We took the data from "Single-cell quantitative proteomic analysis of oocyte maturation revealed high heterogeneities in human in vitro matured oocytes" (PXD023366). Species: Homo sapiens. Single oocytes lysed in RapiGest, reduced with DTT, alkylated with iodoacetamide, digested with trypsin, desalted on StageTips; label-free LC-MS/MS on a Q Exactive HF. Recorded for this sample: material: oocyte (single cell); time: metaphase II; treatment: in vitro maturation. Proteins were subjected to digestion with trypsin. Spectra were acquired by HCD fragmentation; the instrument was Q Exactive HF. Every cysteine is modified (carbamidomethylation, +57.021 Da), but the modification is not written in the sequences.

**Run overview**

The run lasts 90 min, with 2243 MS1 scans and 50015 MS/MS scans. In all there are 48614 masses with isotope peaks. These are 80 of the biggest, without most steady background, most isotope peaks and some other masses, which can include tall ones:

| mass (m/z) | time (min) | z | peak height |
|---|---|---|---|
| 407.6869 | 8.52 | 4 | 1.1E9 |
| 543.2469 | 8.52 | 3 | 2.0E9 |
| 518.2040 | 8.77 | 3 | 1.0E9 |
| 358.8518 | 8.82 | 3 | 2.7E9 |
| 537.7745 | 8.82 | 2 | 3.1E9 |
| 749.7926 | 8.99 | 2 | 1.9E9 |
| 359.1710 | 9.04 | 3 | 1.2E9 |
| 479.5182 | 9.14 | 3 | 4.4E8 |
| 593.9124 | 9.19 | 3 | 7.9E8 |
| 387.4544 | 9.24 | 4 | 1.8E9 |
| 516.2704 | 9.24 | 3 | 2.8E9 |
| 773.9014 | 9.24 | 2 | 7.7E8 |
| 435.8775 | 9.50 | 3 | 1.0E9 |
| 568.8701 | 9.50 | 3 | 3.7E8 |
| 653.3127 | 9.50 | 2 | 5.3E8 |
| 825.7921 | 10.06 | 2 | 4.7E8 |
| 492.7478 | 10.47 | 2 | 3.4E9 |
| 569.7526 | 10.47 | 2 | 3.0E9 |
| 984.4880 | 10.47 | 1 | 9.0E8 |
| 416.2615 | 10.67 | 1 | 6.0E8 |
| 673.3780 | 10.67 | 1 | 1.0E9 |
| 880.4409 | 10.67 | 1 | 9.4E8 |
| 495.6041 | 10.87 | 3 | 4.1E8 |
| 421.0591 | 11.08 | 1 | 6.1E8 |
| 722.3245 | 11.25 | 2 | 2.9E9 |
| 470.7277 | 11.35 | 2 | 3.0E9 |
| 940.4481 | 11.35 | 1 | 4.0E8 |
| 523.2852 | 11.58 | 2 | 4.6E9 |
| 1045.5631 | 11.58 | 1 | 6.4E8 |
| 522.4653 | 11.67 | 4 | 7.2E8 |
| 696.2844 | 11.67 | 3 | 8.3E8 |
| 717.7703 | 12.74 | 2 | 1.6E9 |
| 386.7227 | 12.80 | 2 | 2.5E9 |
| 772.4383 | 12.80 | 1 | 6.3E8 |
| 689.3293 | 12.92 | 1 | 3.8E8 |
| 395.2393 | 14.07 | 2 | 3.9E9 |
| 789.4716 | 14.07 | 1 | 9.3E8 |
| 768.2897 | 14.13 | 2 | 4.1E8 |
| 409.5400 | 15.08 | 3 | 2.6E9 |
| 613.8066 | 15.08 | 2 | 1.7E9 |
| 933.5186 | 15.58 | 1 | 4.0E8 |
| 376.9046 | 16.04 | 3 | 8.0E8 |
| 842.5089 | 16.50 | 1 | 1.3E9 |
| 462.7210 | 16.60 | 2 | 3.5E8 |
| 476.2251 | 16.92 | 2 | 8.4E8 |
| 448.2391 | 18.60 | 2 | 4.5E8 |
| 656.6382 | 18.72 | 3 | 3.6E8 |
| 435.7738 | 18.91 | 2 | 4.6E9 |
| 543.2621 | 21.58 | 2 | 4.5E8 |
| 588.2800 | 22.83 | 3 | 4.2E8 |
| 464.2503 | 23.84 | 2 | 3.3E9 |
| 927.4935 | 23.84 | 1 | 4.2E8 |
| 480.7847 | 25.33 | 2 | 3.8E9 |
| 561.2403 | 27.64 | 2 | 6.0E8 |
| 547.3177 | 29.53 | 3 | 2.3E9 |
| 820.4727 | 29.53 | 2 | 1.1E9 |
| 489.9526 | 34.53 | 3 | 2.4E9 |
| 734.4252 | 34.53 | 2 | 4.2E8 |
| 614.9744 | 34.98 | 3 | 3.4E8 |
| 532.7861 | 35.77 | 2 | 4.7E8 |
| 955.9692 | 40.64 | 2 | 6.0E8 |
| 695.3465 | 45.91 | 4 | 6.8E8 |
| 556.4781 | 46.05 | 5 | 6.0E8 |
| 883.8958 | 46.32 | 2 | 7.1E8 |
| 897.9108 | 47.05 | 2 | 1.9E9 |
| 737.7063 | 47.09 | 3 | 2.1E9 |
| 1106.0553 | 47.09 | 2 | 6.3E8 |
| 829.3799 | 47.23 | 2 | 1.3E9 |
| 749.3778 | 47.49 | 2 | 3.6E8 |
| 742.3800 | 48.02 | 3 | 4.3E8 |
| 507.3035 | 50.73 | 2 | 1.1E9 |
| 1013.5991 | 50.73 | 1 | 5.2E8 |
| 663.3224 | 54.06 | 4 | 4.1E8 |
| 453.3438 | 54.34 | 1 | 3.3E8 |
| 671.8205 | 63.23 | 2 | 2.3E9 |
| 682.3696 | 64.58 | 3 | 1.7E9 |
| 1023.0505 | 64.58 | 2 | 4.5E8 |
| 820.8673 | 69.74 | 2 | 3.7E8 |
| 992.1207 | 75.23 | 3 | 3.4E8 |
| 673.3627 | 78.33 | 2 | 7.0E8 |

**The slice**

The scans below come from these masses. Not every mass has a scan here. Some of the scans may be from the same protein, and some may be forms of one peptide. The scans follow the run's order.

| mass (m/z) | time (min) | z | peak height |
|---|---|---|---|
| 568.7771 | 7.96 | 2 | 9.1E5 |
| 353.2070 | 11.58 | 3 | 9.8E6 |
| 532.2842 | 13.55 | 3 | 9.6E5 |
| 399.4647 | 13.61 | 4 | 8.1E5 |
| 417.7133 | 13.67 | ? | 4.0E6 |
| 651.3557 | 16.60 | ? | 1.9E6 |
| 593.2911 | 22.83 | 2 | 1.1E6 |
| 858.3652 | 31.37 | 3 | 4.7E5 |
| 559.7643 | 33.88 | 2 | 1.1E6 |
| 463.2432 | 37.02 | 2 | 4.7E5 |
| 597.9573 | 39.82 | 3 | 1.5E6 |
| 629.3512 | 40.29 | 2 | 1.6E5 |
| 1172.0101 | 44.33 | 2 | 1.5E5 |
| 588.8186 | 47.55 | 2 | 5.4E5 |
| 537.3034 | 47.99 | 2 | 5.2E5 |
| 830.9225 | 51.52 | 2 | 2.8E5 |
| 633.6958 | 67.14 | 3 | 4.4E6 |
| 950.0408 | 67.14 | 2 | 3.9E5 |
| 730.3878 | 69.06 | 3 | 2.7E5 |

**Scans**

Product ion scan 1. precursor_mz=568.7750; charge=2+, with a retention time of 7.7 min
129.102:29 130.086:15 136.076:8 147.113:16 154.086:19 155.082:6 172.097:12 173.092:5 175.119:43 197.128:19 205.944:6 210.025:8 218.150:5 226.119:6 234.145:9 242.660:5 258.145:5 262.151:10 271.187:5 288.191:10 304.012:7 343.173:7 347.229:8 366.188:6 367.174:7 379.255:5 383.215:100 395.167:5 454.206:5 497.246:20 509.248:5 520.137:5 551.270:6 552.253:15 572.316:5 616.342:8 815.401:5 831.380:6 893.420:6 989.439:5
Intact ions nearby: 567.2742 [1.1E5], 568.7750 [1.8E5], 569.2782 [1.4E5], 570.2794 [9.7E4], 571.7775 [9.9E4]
Leading candidate: ATAAESSDGSIK
ID confidence: 90%
From: Kalirin (KALRN, O60229)
Interpreted peaks: y1 147.113, y3 347.229, y9 893.420, b2 173.092, y1-18 129.102, y1-17 130.086, b2-18 155.082, b3-18 226.119

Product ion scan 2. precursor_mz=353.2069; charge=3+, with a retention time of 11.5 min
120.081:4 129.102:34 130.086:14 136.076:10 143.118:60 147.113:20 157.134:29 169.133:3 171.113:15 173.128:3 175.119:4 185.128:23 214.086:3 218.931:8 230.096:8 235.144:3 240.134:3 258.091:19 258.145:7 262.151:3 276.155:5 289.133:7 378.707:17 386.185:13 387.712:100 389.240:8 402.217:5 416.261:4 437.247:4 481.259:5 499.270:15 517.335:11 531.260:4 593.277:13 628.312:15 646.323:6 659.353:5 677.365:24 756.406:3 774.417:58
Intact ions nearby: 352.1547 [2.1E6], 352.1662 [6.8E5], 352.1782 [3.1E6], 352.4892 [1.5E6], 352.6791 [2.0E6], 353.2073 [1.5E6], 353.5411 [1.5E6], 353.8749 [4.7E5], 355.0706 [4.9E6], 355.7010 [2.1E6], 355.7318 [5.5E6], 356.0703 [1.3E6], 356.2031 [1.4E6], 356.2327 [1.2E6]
Leading candidate: LAVPCKLEK
ID confidence: 99%
From: Transducin-like enhancer protein 6 (TLE6, Q9H808)
Interpreted peaks: y1 147.113, y2 276.155, y3 389.240, y4 517.335, y5 677.365, y6 774.417, y6^2 387.712, y7^2 437.247, b2 185.128, y1-18 129.102, y1-17 130.086, y2-18 258.145, y5-18 659.353, y6-18 756.406, y6-18^2 378.707, a2 157.134, AV-28 internal 143.118, AV internal 171.113, PC-28 internal 230.096, PC internal 258.091, CK internal 289.133, PCK internal 386.185, CKL internal 402.217, PCKL internal 499.270, CKLE internal 531.260, PCKLE internal 628.312

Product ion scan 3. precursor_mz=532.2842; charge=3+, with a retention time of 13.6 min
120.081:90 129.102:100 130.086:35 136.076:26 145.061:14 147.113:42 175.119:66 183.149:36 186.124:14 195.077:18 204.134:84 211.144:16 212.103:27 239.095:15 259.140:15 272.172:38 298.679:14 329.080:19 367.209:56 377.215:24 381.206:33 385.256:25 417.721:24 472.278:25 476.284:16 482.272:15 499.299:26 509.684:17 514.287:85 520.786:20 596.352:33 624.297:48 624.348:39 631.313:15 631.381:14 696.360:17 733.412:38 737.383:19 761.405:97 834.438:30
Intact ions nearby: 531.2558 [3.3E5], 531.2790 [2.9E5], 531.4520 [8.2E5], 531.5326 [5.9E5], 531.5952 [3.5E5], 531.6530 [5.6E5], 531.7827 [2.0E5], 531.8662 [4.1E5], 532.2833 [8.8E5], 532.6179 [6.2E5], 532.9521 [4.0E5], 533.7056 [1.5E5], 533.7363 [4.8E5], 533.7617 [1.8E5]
Leading candidate: IERPGAHPLSFADGK
ID confidence: 90%
From: E3 ubiquitin-protein ligase UHRF2 (UHRF2, Q96PU4)
Interpreted peaks: y1 147.113, y2 204.134, y6 624.297, y7 737.383, y8 834.438, y8^2 417.721, b6 624.348, b7 761.405, b7^2 381.206, b13^2 696.360, y1-18 129.102, y1-17 130.086, y2-18 186.124, b10-18^2 520.786, a6 596.352, a7 733.412, PL-28 internal 183.149, PL internal 211.144, PLSFAD internal 631.313, immonium F 120.081

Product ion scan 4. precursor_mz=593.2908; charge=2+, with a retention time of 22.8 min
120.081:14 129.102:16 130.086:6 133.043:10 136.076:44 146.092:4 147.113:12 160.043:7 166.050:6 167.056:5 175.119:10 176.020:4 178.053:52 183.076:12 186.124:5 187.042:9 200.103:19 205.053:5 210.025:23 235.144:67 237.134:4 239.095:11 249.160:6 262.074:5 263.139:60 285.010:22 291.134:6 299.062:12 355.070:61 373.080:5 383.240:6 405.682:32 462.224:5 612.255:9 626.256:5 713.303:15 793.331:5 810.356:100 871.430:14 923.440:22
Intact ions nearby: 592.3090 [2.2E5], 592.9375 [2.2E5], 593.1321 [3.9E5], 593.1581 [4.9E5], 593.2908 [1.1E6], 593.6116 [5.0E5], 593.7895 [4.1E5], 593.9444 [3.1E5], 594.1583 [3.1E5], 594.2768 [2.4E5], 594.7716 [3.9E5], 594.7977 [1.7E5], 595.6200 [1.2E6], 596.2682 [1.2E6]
Leading candidate: VYLPTNCYR
ID confidence: 99%
From: Probable inactive 1-aminocyclopropane-1-carboxylate synthase-like protein 2 (ACCSL, Q4AC99)
Interpreted peaks: y1 175.119, y4 612.255, y5 713.303, y6 810.356, y6^2 405.682, y7 923.440, y7^2 462.224, b2 263.139, y6-17 793.331, a2 235.144, immonium C(cam) 133.043, immonium Y 136.076

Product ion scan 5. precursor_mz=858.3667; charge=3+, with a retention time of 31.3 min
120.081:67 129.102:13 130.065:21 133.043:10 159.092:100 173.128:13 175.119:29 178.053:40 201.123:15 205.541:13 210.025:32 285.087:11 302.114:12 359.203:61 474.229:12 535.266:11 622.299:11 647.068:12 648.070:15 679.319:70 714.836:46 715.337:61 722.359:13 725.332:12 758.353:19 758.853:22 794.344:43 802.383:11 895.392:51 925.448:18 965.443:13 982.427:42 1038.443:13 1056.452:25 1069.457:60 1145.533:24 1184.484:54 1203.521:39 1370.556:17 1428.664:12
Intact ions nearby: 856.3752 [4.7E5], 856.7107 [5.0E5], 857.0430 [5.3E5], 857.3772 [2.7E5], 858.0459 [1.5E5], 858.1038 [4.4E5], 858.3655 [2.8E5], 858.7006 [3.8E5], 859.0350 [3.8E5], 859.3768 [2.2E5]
Leading candidate: NGAGLHTASSCFWDSSTDGSCTVR
ID confidence: 99%
From: Dynein light chain Tctex-type 1 (DYNLT1, P63172)
Interpreted peaks: y1 175.119, y4 535.266, y5 622.299, y6 679.319, y7 794.344, y8 895.392, y9 982.427, y10 1069.457, y11 1184.484, y12 1370.556, b8 722.359, b11 1056.452, b12 1203.521, b11-18 1038.443, TV-28 internal 173.128, TV internal 201.123, WD internal 302.114, immonium F 120.081, immonium C(cam) 133.043, immonium W 159.092

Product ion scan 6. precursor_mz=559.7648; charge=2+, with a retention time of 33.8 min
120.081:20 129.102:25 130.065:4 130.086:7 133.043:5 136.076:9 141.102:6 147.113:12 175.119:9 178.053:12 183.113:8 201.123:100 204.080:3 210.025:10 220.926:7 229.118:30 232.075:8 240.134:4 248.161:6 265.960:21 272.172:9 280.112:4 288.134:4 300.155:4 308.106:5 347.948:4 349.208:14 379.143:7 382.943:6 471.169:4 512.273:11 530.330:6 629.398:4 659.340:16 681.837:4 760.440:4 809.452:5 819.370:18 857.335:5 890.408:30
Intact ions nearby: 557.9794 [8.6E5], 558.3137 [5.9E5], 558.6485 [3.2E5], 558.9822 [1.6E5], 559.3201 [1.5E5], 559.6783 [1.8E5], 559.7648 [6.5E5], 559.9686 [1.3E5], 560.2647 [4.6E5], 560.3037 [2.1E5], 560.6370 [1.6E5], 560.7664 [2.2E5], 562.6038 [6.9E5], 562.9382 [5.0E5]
Leading candidate: DLACFYTTK
ID confidence: 99%
From: DnaJ homolog subfamily C member 13 (DNAJC13, O75165)
Interpreted peaks: y1 147.113, y2 248.161, y3 349.208, y4 512.273, y5 659.340, y6 819.370, y7 890.408, b2 229.118, b3 300.155, y1-18 129.102, y1-17 130.086, a2 201.123, AC-28 internal 204.080, AC internal 232.075, CF-28 internal 280.112, CF internal 308.106, ACF internal 379.143, CFY internal 471.169, immonium F 120.081, immonium C(cam) 133.043, immonium Y 136.076

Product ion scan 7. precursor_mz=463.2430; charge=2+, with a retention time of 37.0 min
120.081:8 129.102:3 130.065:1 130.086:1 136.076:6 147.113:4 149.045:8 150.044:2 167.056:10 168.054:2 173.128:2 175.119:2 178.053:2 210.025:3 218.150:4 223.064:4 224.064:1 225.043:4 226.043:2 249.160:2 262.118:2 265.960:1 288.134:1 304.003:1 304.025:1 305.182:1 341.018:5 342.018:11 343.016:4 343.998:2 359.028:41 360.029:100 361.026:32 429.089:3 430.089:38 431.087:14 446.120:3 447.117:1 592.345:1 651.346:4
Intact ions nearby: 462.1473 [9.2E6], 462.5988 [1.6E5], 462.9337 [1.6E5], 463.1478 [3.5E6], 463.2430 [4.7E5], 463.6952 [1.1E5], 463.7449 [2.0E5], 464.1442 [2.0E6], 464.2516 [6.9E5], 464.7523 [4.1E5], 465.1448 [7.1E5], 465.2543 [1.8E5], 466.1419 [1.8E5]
Leading candidate: EGFNFLAK
ID confidence: 90%
From: Ubiquitin-like modifier-activating enzyme ATG7 (ATG7, O95352)
Interpreted peaks: y1 147.113, y2 218.150, y5 592.345, y1-18 129.102, y1-17 130.086, immonium F 120.081

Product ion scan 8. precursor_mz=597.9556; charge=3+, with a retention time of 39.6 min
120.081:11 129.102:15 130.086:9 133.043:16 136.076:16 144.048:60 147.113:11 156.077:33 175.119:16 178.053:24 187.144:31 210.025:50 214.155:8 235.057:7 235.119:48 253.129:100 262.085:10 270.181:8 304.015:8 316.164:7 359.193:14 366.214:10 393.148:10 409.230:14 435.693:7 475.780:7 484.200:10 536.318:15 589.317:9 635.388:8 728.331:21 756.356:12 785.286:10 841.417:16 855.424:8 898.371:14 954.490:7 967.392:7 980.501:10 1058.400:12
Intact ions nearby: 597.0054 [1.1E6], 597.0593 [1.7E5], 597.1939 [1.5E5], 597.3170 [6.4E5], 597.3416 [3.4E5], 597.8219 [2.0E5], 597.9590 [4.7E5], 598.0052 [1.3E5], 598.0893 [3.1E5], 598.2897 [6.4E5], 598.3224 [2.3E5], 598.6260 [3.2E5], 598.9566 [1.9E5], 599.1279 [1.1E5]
Leading candidate: TCEEHQLCVVAVLPH
ID confidence: 99%
From: Protein disulfide-isomerase A6 (PDIA6, Q15084)
Interpreted peaks: y1 156.077, y2 253.129, y3 366.214, y5 536.318, y6 635.388, b2 262.085, b6 785.286, b6^2 393.148, b7 898.371, b8 1058.400, y2-18 235.119, VVA internal 270.181, immonium C(cam) 133.043

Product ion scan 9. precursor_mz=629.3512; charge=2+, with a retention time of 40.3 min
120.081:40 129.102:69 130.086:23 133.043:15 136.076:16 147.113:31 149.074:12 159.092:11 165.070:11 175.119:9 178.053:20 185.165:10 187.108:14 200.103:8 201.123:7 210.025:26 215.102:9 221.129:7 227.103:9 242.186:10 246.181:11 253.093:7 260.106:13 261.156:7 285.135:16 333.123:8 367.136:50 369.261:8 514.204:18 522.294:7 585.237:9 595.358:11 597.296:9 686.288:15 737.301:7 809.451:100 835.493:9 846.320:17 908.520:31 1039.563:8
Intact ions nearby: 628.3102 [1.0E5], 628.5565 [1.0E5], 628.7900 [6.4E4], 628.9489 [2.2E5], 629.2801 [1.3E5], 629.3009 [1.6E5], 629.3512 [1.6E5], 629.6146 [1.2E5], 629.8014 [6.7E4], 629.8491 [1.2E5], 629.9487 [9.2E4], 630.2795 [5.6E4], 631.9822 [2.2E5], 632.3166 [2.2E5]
Leading candidate: DVAHSIIFEVK
ID confidence: 90%
From: Ubiquitin-like modifier-activating enzyme ATG7 (ATG7, O95352)
Interpreted peaks: y1 147.113, y2 246.181, y4 522.294, y7 835.493, b2 215.102, y1-18 129.102, y1-17 130.086, a2 187.108, immonium F 120.081

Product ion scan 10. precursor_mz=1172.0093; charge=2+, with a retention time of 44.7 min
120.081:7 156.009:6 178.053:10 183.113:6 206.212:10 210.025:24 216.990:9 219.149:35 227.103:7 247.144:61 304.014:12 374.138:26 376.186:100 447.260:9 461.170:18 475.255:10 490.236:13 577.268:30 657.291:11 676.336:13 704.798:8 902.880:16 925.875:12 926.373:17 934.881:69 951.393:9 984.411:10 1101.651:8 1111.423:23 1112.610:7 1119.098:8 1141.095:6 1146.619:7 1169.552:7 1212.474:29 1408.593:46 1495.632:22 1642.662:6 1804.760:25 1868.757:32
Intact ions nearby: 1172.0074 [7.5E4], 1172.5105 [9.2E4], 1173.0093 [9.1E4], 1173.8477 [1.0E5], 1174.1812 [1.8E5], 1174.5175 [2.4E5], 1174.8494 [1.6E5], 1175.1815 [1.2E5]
Leading candidate: VFEVPEM[Oxidation]SPVTCCDVSSNNR
ID confidence: 99%
From: Transducin-like enhancer protein 6 (TLE6, Q9H808)
Interpreted peaks: y4 490.236, y5 577.268, y6 676.336, y8 951.393, y9 1111.423, y10 1212.474, y12 1408.593, y12^2 704.798, y13 1495.632, y14 1642.662, y16 1868.757, y16^2 934.881, y17^2 984.411, b2 247.144, b3 376.186, b4 475.255, y16-64 1804.760, y16-64^2 902.880, y16-18^2 925.875, y16-17^2 926.373, a2 219.149, a4 447.260, PE internal 227.103, PEM[Oxidation] internal 374.138, PEM[Oxidation]S internal 461.170, PEM[Oxidation]SPV internal 657.291, immonium F 120.081

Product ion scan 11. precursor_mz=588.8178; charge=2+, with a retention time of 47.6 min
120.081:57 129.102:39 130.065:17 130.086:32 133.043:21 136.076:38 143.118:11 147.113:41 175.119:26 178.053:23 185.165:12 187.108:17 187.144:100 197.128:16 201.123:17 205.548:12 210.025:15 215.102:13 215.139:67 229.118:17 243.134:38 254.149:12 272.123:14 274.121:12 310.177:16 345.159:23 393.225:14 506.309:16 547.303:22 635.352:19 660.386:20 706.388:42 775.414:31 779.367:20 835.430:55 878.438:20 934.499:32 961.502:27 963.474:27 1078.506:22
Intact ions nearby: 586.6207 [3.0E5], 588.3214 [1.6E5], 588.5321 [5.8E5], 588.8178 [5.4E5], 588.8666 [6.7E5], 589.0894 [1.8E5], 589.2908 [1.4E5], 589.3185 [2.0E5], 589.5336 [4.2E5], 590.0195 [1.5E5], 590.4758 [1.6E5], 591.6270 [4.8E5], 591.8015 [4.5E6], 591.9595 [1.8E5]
Leading candidate: ELVEAELFAR
ID confidence: 99%
From: E3 ubiquitin-protein ligase RNF14 (RNF14, Q9UBS8)
Interpreted peaks: y1 175.119, y3 393.225, y4 506.309, y5 635.352, y6 706.388, y7 835.430, y8 934.499, b2 243.134, a2 215.139, immonium F 120.081
Likely co-fragmented peptide: VDGMDILCVR (2+, m/z 589.29): b2 215.102, b3 272.123, y4 547.303, y5 660.386, y6 775.414, y8 963.474, y9 1078.506

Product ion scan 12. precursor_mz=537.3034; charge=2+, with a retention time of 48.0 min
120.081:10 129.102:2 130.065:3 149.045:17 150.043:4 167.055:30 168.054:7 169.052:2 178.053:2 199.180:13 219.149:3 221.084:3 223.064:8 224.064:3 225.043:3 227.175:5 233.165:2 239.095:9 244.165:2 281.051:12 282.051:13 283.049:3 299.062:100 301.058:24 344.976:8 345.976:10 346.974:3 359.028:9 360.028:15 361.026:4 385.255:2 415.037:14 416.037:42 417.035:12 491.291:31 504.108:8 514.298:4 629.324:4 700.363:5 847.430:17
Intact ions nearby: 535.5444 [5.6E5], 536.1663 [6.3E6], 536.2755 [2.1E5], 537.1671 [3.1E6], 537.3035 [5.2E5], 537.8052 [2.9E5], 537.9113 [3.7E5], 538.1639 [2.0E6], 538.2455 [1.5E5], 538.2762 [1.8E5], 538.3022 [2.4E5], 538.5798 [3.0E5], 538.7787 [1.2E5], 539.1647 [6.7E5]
Leading candidate: LIFADELPR
ID confidence: 90%
From: Probable inactive 1-aminocyclopropane-1-carboxylate synthase-like protein 2 (ACCSL, Q4AC99)
Interpreted peaks: y3 385.255, y4 514.298, y5 629.324, y6 700.363, y7 847.430, b2 227.175, a2 199.180, immonium F 120.081

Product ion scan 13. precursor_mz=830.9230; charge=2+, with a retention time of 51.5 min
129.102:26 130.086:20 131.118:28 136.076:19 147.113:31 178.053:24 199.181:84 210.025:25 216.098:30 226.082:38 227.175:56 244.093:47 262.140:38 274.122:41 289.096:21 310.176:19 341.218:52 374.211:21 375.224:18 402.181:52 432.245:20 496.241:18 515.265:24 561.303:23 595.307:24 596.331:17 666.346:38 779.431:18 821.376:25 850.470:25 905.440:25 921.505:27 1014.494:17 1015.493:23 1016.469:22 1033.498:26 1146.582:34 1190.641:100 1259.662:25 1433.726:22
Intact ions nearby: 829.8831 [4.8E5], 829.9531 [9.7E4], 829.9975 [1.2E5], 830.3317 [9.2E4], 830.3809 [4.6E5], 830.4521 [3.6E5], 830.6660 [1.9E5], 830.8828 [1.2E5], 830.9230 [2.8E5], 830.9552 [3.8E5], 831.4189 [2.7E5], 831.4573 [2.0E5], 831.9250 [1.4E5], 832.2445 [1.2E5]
Leading candidate: LCQLLQNTEWIDK
ID confidence: 99%
From: Probable inactive 1-aminocyclopropane-1-carboxylate synthase-like protein 2 (ACCSL, Q4AC99)
Interpreted peaks: y1 147.113, y2 262.140, y3 375.224, y4 561.303, y7 905.440, y8 1033.498, y9 1146.582, y10 1259.662, b2 274.122, b3 402.181, b4 515.265, y1-18 129.102, y1-17 130.086, y8-18 1015.493, y8-17 1016.469

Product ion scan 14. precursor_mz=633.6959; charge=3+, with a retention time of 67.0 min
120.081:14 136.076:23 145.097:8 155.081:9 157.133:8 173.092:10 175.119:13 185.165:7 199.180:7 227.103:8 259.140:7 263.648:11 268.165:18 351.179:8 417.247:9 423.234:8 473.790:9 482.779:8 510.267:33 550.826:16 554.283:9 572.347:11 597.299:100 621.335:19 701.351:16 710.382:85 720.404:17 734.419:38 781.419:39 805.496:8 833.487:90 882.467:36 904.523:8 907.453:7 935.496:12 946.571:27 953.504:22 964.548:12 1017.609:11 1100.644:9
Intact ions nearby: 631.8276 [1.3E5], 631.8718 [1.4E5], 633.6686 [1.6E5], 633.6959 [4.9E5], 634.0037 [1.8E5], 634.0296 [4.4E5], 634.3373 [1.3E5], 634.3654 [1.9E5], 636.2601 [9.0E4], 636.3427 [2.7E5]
Leading candidate: ILAHGELVLATAISSFTR
ID confidence: 99%
From: Transducin-like enhancer protein 6 (TLE6, Q9H808)
Interpreted peaks: y1 175.119, y3 423.234, y4 510.267, y5 597.299, y6 710.382, y7 781.419, y8 882.467, y9 953.504, b6 621.335, b7 734.419, b8 833.487, b8^2 417.247, b9 946.571, b9^2 473.790, b10 1017.609, y2-17 259.140, y9-18 935.496, b11-18 1100.644, b11-18^2 550.826, a2 199.180, a8 805.496, AT-28 internal 145.097, AT-18 internal 155.081, AT internal 173.092, immonium F 120.081

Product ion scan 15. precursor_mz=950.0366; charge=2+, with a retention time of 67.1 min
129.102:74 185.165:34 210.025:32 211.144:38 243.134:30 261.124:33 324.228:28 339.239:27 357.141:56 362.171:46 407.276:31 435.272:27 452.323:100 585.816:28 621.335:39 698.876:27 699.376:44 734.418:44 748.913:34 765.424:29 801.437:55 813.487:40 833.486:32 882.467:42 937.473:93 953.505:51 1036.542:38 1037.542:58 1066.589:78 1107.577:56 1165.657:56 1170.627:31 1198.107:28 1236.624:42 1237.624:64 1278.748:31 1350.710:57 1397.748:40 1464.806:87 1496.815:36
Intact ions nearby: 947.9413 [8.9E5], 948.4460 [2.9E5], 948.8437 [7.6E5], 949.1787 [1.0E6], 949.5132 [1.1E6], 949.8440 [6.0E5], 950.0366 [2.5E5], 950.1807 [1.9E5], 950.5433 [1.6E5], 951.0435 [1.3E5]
The same neutral mass as scan 14, at another charge and at about the same time. Recurring here: scan 14's b6, b7, b8, y8 and y9.
Leading candidate: ILAHGELVLATAISSFTR
ID confidence: 90%
From: Transducin-like enhancer protein 6 (TLE6, Q9H808)
Interpreted peaks: y8 882.467, y9 953.505, y10 1066.589, y11 1165.657, y12 1278.748, y14 1464.806, y15^2 801.437, b4 435.272, b6 621.335, b7 734.418, b8 833.486, a4 407.276

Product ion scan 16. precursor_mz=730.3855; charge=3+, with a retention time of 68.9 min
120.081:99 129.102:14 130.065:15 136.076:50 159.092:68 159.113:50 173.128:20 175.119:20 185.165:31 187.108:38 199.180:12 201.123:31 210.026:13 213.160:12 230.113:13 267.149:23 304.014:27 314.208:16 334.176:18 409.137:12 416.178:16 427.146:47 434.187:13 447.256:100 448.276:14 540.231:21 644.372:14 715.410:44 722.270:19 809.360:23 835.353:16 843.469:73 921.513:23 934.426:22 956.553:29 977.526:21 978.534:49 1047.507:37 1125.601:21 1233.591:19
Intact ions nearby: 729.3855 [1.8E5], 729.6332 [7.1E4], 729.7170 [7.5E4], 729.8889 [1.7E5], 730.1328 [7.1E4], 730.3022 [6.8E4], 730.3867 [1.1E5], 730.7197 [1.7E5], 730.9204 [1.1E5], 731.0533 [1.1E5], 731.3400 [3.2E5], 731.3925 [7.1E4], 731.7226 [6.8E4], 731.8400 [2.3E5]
Leading candidate: VIPHDGAEDLWIQAQELVR
ID confidence: 90%
From: Phospholipase B1, membrane-associated (PLB1, Q6P1J6)
Interpreted peaks: y1 175.119, y5 644.372, y6 715.410, y7 843.469, y8 956.553, b2 213.160, b9 934.426, b10 1047.507, b11 1233.591, y9-17 1125.601, a2 185.165, immonium W 159.092

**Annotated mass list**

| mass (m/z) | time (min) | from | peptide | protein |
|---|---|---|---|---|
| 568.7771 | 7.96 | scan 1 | ATAAESSDGSIK | KALRN |
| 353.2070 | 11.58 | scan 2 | LAVPCKLEK | TLE6 |
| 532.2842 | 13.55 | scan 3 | IERPGAHPLSFADGK | UHRF2 |
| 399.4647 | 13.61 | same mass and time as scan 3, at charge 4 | IERPGAHPLSFADGK | UHRF2 |
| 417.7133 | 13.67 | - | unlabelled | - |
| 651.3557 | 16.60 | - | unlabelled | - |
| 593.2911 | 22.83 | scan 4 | VYLPTNCYR | ACCSL |
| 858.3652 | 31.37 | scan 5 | NGAGLHTASSCFWDSSTDGSCTVR | DYNLT1 |
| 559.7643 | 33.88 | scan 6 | DLACFYTTK | DNAJC13 |
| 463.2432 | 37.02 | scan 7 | EGFNFLAK | ATG7 |
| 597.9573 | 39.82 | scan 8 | TCEEHQLCVVAVLPH | PDIA6 |
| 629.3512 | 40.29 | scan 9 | DVAHSIIFEVK | ATG7 |
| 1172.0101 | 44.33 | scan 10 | VFEVPEM[Oxidation]SPVTCCDVSSNNR | TLE6 |
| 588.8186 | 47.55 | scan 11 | ELVEAELFAR | RNF14 |
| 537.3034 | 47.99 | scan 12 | LIFADELPR | ACCSL |
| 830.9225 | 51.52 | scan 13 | LCQLLQNTEWIDK | ACCSL |
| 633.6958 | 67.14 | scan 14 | ILAHGELVLATAISSFTR | TLE6 |
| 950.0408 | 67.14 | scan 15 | ILAHGELVLATAISSFTR | TLE6 |
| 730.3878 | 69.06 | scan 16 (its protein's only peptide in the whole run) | VIPHDGAEDLWIQAQELVR | PLB1 (rests on one peptide) |

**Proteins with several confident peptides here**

- Scans 2, 10, 14 and 15: 3 peptides of Transducin-like enhancer protein 6 (TLE6, Q9H808). These scans cover residues 271-279, 282-299 and 536-555 of its 572 residues.
- Scans 4, 12 and 13: 3 peptides of Probable inactive 1-aminocyclopropane-1-carboxylate synthase-like protein 2 (ACCSL, Q4AC99). These scans cover residues 435-456 and 530-538 of its 568 residues.
- Scans 7 and 9: 2 peptides of Ubiquitin-like modifier-activating enzyme ATG7 (ATG7, O95352). These scans cover residues 278-288 and 660-667 of its 703 residues.